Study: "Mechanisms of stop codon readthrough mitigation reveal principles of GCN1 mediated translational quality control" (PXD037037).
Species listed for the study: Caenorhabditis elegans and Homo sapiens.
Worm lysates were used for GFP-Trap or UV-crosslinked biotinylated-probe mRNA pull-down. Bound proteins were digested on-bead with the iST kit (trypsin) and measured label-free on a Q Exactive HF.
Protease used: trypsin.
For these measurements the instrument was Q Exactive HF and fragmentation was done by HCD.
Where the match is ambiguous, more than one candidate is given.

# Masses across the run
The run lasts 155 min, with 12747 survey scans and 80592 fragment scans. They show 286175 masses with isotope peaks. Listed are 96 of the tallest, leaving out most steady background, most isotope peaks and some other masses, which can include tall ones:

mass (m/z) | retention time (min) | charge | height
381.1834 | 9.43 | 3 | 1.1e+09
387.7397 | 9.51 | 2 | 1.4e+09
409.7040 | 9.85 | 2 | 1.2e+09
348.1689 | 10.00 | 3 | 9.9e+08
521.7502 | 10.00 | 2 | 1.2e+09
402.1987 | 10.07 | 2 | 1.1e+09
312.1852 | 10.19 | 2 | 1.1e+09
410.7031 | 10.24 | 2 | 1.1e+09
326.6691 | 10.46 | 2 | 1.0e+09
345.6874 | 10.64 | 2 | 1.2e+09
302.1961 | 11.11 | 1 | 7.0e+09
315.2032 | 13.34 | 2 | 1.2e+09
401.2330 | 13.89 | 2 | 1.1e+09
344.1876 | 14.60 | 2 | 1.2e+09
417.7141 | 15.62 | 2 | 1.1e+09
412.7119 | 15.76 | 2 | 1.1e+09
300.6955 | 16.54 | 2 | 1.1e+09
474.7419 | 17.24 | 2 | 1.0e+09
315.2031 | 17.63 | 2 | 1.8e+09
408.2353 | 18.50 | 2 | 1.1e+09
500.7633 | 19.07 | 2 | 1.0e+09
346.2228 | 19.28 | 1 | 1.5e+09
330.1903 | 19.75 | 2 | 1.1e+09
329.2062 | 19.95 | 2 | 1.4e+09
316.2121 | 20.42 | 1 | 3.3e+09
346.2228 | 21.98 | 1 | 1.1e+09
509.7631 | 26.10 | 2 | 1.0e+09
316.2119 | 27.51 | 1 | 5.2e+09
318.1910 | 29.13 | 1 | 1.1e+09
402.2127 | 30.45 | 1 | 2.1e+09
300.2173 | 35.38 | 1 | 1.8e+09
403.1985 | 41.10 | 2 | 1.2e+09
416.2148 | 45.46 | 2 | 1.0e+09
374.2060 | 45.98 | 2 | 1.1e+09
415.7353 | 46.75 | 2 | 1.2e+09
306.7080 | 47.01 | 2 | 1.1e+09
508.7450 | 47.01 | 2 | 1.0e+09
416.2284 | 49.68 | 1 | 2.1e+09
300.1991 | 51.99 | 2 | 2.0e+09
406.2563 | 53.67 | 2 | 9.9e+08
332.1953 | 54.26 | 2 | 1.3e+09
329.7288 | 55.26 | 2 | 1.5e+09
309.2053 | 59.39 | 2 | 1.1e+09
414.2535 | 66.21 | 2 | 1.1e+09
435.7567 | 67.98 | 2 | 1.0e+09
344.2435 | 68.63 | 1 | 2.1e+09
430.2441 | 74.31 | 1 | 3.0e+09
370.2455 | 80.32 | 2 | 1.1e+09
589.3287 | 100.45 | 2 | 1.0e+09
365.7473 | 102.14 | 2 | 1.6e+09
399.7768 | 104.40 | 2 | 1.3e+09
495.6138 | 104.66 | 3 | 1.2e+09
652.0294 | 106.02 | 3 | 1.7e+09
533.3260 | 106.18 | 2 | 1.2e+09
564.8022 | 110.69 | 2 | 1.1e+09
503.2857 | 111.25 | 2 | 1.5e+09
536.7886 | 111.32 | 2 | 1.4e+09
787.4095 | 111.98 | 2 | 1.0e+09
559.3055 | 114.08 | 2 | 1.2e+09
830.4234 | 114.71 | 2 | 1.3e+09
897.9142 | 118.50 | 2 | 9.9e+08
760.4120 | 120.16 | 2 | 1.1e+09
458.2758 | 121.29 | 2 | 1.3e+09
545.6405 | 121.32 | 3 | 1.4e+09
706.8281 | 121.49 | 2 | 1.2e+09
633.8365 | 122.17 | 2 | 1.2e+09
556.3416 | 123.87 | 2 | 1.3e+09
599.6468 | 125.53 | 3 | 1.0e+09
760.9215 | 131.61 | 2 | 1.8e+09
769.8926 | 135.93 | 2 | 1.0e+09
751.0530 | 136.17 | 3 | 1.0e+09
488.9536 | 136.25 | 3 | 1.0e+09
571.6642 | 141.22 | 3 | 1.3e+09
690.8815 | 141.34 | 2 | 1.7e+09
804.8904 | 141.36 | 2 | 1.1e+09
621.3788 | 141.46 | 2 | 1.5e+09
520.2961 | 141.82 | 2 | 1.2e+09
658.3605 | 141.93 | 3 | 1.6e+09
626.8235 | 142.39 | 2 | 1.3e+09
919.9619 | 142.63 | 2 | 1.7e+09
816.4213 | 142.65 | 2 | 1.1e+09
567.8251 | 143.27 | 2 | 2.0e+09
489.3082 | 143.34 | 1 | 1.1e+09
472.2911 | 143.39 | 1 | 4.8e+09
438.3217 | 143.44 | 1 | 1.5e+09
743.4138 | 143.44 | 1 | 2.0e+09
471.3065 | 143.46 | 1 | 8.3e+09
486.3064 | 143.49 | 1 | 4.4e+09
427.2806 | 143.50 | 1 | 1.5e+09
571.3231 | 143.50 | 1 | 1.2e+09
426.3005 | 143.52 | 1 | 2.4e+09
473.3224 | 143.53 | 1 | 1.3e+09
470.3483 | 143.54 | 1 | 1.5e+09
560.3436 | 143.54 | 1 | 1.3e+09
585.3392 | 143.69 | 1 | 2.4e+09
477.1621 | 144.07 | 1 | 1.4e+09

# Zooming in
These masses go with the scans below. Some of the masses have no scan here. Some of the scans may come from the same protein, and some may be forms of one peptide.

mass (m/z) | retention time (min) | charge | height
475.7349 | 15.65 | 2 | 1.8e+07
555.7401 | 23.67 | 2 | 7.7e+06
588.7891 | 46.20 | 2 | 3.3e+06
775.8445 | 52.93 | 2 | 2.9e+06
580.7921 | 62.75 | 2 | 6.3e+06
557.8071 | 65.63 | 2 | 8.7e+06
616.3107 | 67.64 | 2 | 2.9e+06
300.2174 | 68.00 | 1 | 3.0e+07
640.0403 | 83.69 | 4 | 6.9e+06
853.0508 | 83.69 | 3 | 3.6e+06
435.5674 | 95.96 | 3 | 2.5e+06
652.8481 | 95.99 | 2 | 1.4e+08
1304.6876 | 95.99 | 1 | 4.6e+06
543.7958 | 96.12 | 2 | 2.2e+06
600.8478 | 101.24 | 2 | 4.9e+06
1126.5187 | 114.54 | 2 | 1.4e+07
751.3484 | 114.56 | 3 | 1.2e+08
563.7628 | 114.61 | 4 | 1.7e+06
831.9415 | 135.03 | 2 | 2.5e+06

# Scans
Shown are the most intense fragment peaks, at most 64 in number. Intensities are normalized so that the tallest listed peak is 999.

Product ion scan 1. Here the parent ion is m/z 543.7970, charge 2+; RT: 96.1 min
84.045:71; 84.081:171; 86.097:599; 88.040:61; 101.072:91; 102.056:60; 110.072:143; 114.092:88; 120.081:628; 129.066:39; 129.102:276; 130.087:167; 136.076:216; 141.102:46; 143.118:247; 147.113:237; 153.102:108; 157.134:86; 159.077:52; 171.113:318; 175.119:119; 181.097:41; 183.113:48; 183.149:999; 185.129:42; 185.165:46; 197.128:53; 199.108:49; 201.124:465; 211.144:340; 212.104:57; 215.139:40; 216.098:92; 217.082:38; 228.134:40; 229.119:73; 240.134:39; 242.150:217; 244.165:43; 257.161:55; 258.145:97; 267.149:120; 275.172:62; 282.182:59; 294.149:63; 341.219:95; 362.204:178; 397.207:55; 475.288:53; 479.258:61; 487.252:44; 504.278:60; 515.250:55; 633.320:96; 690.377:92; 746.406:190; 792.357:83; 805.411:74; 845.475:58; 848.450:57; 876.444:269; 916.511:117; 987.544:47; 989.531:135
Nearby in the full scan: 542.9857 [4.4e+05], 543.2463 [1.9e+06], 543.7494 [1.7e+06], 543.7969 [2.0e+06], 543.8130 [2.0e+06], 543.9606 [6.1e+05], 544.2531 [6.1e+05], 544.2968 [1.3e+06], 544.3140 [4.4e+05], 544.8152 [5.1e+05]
Annotated peaks: imm Q-NH3 84.045 | imm K-NH3 84.081 | imm L/I 86.097 | imm D 88.040 | imm Q 101.072 | y1-H2O 129.102 | y1-NH3 130.087 | y1 147.113 | a2 183.149 | b2 211.144 | y2-H2O 257.161 | y2-NH3 258.145 | y2 275.172 | b3 282.182 | y3 362.204 | b4 397.207 | y4 475.288 | y6 690.377 | y7 805.411 | y8 876.444 | y9 989.531
Interpretation: PLADTNLSQK (prob. 99%)
From: Small nuclear ribonucleoprotein associated homolog 13 (snu-13, Q21568)

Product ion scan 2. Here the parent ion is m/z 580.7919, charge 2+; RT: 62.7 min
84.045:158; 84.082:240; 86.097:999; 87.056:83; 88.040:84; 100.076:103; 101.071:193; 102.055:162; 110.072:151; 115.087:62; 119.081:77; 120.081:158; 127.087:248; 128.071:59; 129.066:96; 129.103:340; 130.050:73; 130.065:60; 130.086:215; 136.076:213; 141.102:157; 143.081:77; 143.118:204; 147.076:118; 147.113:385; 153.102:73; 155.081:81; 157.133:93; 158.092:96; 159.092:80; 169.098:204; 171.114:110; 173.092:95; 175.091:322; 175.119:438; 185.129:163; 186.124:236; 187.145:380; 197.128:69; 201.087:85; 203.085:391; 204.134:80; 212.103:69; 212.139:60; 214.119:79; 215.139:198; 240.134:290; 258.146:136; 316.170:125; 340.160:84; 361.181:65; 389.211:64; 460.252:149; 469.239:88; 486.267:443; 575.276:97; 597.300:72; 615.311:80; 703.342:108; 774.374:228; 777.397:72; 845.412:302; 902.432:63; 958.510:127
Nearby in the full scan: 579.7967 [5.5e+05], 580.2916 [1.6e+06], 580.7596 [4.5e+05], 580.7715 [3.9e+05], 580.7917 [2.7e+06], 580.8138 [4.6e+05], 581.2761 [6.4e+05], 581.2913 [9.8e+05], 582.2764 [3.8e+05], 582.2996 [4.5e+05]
Annotated peaks: imm Q-NH3 84.045 | imm L/I 86.097 | imm D 88.040 | imm Q 101.071 | y1-NH3 158.092 | a2 175.091 | y1 175.119 | b2 203.085 | b3 316.170 | y3 361.181 | y4 460.252 | y5 575.276 | y6 703.342 | y7 774.374 | y8 845.412 | y9 958.510
Interpretation: AMLAAQDVADR (prob. 99%)
From: Small ribosomal subunit protein uS11 (rps-14, P48150)

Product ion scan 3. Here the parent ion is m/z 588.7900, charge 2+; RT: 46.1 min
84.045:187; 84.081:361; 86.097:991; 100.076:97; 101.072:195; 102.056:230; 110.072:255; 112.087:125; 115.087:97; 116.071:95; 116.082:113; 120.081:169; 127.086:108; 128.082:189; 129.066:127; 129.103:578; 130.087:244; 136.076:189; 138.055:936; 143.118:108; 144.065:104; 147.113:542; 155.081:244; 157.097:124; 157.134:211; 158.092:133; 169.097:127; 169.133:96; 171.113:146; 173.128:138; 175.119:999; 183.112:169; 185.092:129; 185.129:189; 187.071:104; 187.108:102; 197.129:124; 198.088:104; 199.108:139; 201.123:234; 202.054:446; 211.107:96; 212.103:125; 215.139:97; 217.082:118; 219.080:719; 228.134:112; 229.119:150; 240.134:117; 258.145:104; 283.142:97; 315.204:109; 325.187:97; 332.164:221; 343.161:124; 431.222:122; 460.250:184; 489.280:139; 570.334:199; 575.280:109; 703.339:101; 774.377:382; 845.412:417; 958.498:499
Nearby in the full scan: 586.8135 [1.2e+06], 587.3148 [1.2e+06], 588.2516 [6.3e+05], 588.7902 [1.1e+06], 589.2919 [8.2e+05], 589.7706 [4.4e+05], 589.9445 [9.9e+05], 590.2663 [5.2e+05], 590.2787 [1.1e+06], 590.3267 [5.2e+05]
Compared with scan 2, this peptide measures about 16.00 Da heavier. Recurring here: scan 2's y1, y4, y5, y6, y7, y8 and y9. Shifted by that mass: that scan's b2 to 219.080, b3 to 332.164.
Annotated peaks: imm Q-NH3 84.045 | imm L/I 86.097 | imm Q 101.072 | imm R-NH3 112.087 | b2-CH4SO 155.081 | y1-NH3 158.092 | y1 175.119 | b2 219.080 | b3 332.164 | internal QDV 343.161 | y4 460.250 | y5 575.280 | y6 703.339 | y7 774.377 | y8 845.412 | y9 958.498
Interpretation: AM[Oxidation]LAAQDVADR (prob. 99%)
From: Small ribosomal subunit protein uS11 (rps-14, P48150)

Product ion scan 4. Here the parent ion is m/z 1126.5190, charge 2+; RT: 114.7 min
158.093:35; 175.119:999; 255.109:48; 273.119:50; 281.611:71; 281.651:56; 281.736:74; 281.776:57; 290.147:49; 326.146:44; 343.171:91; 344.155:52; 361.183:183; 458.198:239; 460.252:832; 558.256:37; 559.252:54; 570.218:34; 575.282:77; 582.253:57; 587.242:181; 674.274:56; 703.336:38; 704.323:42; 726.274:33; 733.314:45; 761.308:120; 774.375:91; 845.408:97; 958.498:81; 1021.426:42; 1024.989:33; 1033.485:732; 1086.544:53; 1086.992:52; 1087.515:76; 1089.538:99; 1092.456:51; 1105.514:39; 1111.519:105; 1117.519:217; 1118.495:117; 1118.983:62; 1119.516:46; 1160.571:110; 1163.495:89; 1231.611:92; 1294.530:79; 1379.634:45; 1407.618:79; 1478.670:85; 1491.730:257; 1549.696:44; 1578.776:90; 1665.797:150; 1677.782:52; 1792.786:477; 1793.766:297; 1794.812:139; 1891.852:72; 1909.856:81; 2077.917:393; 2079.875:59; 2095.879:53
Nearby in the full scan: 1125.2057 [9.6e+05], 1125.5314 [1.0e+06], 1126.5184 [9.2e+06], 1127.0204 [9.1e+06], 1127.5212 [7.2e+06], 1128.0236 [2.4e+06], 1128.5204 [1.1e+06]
Compared with scan 2, this peptide measures about 1091.45 Da heavier. Recurring here: that scan's y1, y3, y4, y5, y6, y7, y8 and y9. Moved by the same mass: scan 2's b2 to 1294.530 (b12 here), b3 to 1407.618 (b13 here).
Annotated peaks: y1-NH3 158.093 | y1 175.119 | y2-NH3 273.119 | y2 290.147 | b3-NH3 326.146 | b3 343.171 | y3-NH3 344.155 | y3 361.183 | b4 458.198 | y4 460.252 | y5-NH3 558.256 | a5 559.252 | b5-NH3 570.218 | y5 575.282 | b11 2+ 582.253 | b5 587.242 | b6 674.274 | y6 703.336 | b13 2+ 704.323 | a7 733.314 | b7 761.308 | y7 774.375 | y8 845.408 | y9 958.498 | b9 1021.426 | y19 2+ 1033.485 | y10 1089.538 | b10 1092.456 | prec-H2O 2+ 1117.519 | y11 1160.571 | b11 1163.495 | y12 1231.611 | b12 1294.530 | a13 1379.634 | b13 1407.618 | b14 1478.670 | y14 1491.730 | b15 1549.696 | y15 1578.776 | y16 1665.797 | b17 1792.786 | y17 1794.812 | b18 1891.852 | y18 1909.856 | b20 2077.917
Interpretation: ADRDESSPYAAMLAAQDVADR (prob. 99%)
From: Small ribosomal subunit protein uS11 (rps-14, P48150)

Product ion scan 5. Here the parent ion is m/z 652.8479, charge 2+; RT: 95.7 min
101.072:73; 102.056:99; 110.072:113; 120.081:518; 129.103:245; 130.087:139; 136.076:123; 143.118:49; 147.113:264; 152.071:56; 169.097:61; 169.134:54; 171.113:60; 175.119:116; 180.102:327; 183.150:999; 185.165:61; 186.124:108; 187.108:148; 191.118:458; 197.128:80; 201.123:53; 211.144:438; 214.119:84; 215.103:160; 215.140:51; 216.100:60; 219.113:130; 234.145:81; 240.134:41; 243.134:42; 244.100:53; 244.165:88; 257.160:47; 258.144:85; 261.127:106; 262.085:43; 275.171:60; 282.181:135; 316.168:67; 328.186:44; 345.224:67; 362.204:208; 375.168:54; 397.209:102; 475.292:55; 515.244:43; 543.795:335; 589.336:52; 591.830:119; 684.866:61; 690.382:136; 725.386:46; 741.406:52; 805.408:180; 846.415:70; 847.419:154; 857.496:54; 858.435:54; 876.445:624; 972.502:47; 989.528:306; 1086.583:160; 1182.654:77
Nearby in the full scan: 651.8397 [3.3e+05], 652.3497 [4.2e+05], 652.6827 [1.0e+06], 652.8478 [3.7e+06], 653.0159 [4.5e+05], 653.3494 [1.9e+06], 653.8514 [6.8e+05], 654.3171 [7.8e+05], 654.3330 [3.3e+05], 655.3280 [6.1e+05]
Relative to scan 1, the neutral mass is about 218.10 Da heavier. The peaks in common include scan 1's y1, y2, y3, y4, y6, y7, y8 and y9.
Annotated peaks: imm Q 101.072 | imm F 120.081 | y1-H2O 129.103 | y1-NH3 130.087 | y1 147.113 | internal PL-CO 183.150 | a2 191.118 | internal LS 201.123 | internal PL 211.144 | internal TN 216.100 | b2 219.113 | y2-H2O 257.160 | y2-NH3 258.144 | y2 275.171 | internal PLA 282.181 | b3 316.168 | y3 362.204 | internal PLAD 397.209 | y4 475.292 | y10 2+ 543.795 | y5 589.336 | y6 690.382 | y7 805.408 | y8-H2O 858.435 | y8 876.445 | y9-NH3 972.502 | y9 989.528 | y10 1086.583
Interpretation: AFPLADTNLSQK (prob. 99%)
From: Small nuclear ribonucleoprotein associated homolog 13 (snu-13, Q21568)

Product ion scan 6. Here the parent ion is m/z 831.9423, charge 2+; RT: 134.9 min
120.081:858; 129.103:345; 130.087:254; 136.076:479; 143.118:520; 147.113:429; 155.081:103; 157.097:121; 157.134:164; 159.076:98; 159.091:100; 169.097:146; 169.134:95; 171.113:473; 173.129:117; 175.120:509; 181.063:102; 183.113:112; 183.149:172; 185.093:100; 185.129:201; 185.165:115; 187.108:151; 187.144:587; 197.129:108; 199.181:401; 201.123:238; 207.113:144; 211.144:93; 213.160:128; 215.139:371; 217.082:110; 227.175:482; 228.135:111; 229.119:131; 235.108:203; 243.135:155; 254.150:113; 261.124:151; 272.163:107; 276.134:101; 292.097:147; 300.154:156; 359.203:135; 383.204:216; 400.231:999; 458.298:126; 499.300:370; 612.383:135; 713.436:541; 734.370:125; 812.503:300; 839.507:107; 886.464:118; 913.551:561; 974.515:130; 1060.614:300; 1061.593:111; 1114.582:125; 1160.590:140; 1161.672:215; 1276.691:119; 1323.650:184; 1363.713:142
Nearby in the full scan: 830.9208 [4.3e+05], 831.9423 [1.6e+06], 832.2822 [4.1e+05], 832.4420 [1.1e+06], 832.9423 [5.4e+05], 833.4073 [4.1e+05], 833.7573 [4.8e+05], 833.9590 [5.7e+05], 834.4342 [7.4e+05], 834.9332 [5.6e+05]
Annotated peaks: imm F 120.081 | a2 143.118 | internal PG 155.081 | internal VP-CO 169.134 | b2 171.113 | internal TV-CO 173.129 | y1 175.120 | internal TV-H2O 183.113 | internal IV-CO 185.165 | internal TI-CO 187.144 | internal VP 197.129 | internal TV 201.123 | internal IV 213.160 | internal TI 215.139 | internal ES 217.082 | internal LE 243.135 | internal VPG 254.150 | a3 272.163 | b3 300.154 | y4-NH3 383.204 | y4 400.231 | y5 499.300 | y6 612.383 | y7 713.436 | y8 812.503 | y9 913.551 | y10 1060.614 | y11 1161.672 | y12 1276.691 | y13 1363.713
Interpretation: GLESDTFTVTIVPGAR (prob. 99%)
From: Peptidase M14 carboxypeptidase A domain-containing protein (cpd-1, P91359)

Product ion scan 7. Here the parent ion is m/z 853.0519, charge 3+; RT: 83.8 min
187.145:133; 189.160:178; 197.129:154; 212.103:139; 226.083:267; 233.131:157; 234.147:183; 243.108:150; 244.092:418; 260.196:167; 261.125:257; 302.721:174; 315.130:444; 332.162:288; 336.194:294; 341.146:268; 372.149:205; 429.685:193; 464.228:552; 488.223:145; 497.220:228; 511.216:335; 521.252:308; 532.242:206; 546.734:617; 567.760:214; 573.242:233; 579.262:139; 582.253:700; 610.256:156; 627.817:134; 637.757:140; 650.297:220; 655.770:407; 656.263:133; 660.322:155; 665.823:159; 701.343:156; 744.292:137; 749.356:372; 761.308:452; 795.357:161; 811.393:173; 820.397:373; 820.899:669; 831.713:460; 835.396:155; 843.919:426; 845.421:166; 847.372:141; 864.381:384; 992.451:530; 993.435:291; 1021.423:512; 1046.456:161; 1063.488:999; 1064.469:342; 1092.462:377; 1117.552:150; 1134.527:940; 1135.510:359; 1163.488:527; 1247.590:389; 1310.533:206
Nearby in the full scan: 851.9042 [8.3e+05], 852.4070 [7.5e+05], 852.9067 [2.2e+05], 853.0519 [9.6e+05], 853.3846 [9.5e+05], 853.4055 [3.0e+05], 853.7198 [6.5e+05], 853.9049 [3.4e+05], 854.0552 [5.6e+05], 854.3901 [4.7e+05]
Against scan 4, this peptide measures about 305.11 Da heavier. The peaks in common include that scan's b7, b9, b10, b11 and b11 2+.
Annotated peaks: internal PY-CO 233.131 | internal QD 244.092 | internal PY 261.125 | internal AQD 315.130 | internal PYA 332.162 | b7-H2O 2+ 372.149 | b8 2+ 429.685 | y3 464.228 | y8-NH3 2+ 488.223 | b9 2+ 511.216 | y9 2+ 532.242 | b10 2+ 546.734 | y10 2+ 567.760 | b11-H2O 2+ 573.242 | y4 579.262 | b11 2+ 582.253 | y5 650.297 | b12 2+ 655.770 | b6-H2O 656.263 | b7-NH3 744.292 | y6 749.356 | b7 761.308 | prec-CH4SO 3+ 831.713 | b16 2+ 847.372 | y7 864.381 | y8 992.451 | a9 993.435 | b9 1021.423 | y9-NH3 1046.456 | y9 1063.488 | a10 1064.469 | b10 1092.462 | y10 1134.527 | a11 1135.510 | b11 1163.488 | y11 1247.590 | b12 1310.533
Interpretation: ADRDESSPYAAM[Oxidation]LAAQDVADR[Deamidated]C[Carbamidomethyl]K (prob. 90%)
From: Small ribosomal subunit protein uS11 (rps-14, P48150)

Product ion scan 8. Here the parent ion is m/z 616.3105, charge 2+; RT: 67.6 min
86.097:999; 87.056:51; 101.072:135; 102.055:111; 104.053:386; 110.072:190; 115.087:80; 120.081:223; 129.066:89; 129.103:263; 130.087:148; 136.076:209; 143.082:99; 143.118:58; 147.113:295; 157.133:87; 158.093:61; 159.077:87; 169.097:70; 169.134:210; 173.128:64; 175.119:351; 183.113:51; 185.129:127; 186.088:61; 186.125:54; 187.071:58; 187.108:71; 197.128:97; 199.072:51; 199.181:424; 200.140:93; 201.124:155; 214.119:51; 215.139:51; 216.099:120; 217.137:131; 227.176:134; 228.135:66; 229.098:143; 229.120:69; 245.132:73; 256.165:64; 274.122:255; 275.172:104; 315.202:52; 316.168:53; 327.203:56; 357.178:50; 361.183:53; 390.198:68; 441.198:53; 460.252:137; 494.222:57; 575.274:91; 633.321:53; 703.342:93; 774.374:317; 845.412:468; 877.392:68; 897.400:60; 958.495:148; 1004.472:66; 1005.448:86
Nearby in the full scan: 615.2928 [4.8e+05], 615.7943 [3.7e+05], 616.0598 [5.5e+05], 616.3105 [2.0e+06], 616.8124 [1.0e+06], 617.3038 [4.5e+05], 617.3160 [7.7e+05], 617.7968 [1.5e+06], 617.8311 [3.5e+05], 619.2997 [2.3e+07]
Compared with scan 2, the neutral mass is about 71.04 Da heavier. Recurring here: that scan's y1, y3, y4, y5, y6, y7, y8 and y9. Moved by the same mass: scan 2's b2 to 274.122 (b3 here).
Annotated peaks: imm L/I 86.097 | imm Q 101.072 | imm M 104.053 | a2 115.087 | b2 143.082 | internal LA-CO 157.133 | y1-NH3 158.093 | internal AD-CO 159.077 | y1 175.119 | internal LA 185.129 | internal AD 187.071 | internal ML-CO 217.137 | internal ML 245.132 | internal LAA 256.165 | b3 274.122 | internal AML 316.168 | y3 361.183 | y4 460.252 | y5 575.274 | y6 703.342 | y7 774.374 | y8 845.412 | y9 958.495
Interpretation: AAMLAAQDVADR (prob. 99%)
From: Small ribosomal subunit protein uS11 (rps-14, P48150)

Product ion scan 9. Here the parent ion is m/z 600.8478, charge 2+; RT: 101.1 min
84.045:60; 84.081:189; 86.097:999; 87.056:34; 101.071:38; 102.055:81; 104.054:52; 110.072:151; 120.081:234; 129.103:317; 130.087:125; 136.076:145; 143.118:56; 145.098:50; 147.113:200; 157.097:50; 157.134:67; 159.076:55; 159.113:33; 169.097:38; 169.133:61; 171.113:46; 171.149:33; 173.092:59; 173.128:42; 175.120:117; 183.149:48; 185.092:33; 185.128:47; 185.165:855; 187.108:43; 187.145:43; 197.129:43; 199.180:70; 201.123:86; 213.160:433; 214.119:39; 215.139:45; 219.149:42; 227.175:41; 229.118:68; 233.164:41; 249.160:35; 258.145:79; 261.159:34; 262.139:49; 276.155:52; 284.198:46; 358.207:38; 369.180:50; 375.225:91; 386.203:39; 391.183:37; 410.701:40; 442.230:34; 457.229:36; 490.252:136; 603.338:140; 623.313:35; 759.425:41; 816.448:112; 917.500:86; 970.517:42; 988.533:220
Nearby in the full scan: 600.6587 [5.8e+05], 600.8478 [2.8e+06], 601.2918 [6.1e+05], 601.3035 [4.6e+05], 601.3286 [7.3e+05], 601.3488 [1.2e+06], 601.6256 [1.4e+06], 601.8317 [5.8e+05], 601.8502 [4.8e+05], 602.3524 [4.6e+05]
Annotated peaks: imm K-NH3 84.081 | imm L/I 86.097 | y1-H2O 129.103 | y1-NH3 130.087 | internal VA-CO 143.118 | internal AT-CO 145.098 | y1 147.113 | internal GV 157.097 | internal TG 159.076 | internal VA 171.113 | internal AT 173.092 | a2 185.165 | internal LD-CO 201.123 | b2 213.160 | internal GGV 214.119 | internal LD 229.118 | y2 262.139 | b3 284.198 | y3 375.225 | internal LDLD 457.229 | y4 490.252 | y5 603.338 | y7 759.425 | y8 816.448 | y9 917.500 | y10-H2O 970.517 | y10 988.533
Interpretation: IVATGGVLDLDK (prob. 99%)
From: Bms1-type G domain-containing protein (CELE_Y61A9LA.10, Q9N306)

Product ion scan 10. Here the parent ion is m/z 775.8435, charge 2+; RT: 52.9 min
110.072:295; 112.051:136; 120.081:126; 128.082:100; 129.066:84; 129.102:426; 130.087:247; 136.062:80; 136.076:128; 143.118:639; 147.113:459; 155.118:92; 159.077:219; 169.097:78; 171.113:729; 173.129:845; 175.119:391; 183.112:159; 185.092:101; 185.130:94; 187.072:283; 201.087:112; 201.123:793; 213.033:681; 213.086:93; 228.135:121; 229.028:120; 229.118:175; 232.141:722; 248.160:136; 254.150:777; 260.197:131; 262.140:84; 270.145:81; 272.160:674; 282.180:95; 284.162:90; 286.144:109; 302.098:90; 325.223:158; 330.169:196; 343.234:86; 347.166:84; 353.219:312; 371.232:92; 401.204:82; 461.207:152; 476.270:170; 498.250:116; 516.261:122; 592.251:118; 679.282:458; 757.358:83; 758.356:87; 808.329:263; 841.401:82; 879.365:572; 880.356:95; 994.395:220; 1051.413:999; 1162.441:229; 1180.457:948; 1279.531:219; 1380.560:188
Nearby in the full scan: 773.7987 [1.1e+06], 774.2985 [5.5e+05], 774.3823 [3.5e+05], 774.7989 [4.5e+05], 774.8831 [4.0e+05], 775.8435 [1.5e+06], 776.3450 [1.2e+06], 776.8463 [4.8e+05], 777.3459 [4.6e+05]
Annotated peaks: a2 143.118 | internal EG-CO 159.077 | b2 171.113 | internal VT-CO 173.129 | y1 175.119 | internal VT-H2O 183.112 | internal EG 187.072 | internal AE 201.087 | internal VT 201.123 | internal VE 229.118 | y2 232.141 | b3-H2O 254.150 | b3 272.160 | internal EGD 302.098 | internal TVE 330.169 | a4 343.234 | y3 347.166 | b4-H2O 353.219 | b4 371.232 | y4 461.207 | y5 592.251 | y6 679.282 | y7 808.329 | y8 879.365 | y9 994.395 | y10 1051.413 | y11-H2O 1162.441 | y11 1180.457 | y12 1279.531 | y13 1380.560
Interpretation: AVTVEGDAESMNDGR (prob. 99%)
From: Probable amino acid transporter skat-1 (skat-1, P34479)

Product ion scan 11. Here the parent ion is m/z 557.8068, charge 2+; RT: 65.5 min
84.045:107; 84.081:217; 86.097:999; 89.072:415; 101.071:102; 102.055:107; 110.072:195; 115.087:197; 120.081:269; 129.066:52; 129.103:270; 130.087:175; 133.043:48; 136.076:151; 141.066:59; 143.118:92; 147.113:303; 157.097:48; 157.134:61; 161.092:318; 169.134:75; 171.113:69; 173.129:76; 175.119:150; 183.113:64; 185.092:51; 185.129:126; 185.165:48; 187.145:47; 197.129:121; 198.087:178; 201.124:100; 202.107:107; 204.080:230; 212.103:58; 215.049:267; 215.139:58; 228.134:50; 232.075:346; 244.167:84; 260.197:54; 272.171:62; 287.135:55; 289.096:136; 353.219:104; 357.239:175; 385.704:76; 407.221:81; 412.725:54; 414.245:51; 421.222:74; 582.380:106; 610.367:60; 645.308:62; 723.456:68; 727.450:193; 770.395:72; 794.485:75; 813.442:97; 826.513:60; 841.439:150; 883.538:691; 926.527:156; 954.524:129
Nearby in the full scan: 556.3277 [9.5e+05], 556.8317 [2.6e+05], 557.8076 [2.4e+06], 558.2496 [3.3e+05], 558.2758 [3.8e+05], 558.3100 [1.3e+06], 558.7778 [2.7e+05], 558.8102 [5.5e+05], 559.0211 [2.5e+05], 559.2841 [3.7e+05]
Annotated peaks: imm L/I 86.097 | imm C(cam) 133.043 | y2 161.092 | a2 204.080 | b2 232.075 | b3 289.096 | internal GVTR 414.245 | b8 2+ 421.222 | b6 645.308 | y7 727.450 | a8 813.442 | y8 826.513 | b8 841.439 | y9 883.538 | a9 926.527 | b9 954.524
Interpretation: AC[Carbamidomethyl]GVTRPVIAA (prob. 99%)
From: Small nuclear ribonucleoprotein associated homolog 13 (snu-13, Q21568)

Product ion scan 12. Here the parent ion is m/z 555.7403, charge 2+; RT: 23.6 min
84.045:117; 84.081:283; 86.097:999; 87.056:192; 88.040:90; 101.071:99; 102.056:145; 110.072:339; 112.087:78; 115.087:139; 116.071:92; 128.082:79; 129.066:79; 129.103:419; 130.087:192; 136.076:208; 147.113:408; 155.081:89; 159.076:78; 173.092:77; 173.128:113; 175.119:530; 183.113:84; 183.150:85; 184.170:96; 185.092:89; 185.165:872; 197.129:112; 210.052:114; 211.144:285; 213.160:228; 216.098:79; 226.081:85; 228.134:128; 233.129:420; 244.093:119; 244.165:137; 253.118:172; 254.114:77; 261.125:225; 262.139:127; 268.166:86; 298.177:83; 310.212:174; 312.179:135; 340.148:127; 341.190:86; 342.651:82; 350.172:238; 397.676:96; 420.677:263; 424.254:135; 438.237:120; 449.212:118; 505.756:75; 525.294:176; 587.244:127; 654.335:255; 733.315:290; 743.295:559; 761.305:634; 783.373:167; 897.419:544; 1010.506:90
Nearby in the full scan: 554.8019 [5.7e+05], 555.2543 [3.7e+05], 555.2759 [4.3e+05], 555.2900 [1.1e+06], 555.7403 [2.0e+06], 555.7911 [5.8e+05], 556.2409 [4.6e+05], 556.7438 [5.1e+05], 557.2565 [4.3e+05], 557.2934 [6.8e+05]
Relative to scan 4, the neutral mass is about 1141.56 Da lighter. Shared peaks include that scan's b5 and b7. Shifted by that mass: scan 4's y14 to 350.172 (y3 here).
Annotated peaks: imm E-H2O 84.045 | imm D 88.040 | imm E 102.056 | imm R-NH3 112.087 | imm Y 136.076 | a2 159.076 | y2 253.118 | y3 350.172 | b8-H2O 2+ 420.677 | b5 587.244 | a7 733.315 | b7-H2O 743.295 | b7 761.305
Interpretation: ADRDESSPYA (prob. 60%)
From: Small ribosomal subunit protein uS11 (rps-14, P48150) (or a close relative), if the peptide is right

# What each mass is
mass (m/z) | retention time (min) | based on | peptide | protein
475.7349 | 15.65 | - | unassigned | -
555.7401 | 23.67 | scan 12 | ADRDESSPYA (uncertain) | rps-14 (or a close relative), if the peptide is right
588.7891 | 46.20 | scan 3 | AM[Oxidation]LAAQDVADR | rps-14
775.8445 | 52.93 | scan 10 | AVTVEGDAESMNDGR | skat-1
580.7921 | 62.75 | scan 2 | AMLAAQDVADR | rps-14
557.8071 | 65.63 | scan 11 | AC[Carbamidomethyl]GVTRPVIAA | snu-13
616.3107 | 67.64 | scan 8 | AAMLAAQDVADR | rps-14
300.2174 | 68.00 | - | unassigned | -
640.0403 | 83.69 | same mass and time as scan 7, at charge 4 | ADRDESSPYAAM[Oxidation]LAAQDVADR[Deamidated]C[Carbamidomethyl]K | rps-14
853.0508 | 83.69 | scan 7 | ADRDESSPYAAM[Oxidation]LAAQDVADR[Deamidated]C[Carbamidomethyl]K | rps-14
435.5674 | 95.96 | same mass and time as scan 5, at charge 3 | AFPLADTNLSQK | snu-13
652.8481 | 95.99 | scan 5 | AFPLADTNLSQK | snu-13
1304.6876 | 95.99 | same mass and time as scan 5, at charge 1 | AFPLADTNLSQK | snu-13
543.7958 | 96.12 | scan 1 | PLADTNLSQK | snu-13
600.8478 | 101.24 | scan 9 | IVATGGVLDLDK | Bms1-type G domain-containing protein (Q9N306)
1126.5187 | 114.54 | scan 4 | ADRDESSPYAAMLAAQDVADR | rps-14
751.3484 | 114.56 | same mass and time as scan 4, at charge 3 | ADRDESSPYAAMLAAQDVADR | rps-14
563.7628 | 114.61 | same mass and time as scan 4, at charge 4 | ADRDESSPYAAMLAAQDVADR | rps-14
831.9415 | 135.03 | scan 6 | GLESDTFTVTIVPGAR | cpd-1

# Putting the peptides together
- Scans 1, 5 and 11: 3 peptides of Small nuclear ribonucleoprotein associated homolog 13 (snu-13, Q21568). These scans cover residues 10-21 and 92-102 of its 128 residues.
- Scans 2, 3, 4, 7 and 8: 4 peptides of Small ribosomal subunit protein uS11 (rps-14, P48150). These scans cover residues 65-87 of its 152 residues. Scan 12 may belong here too.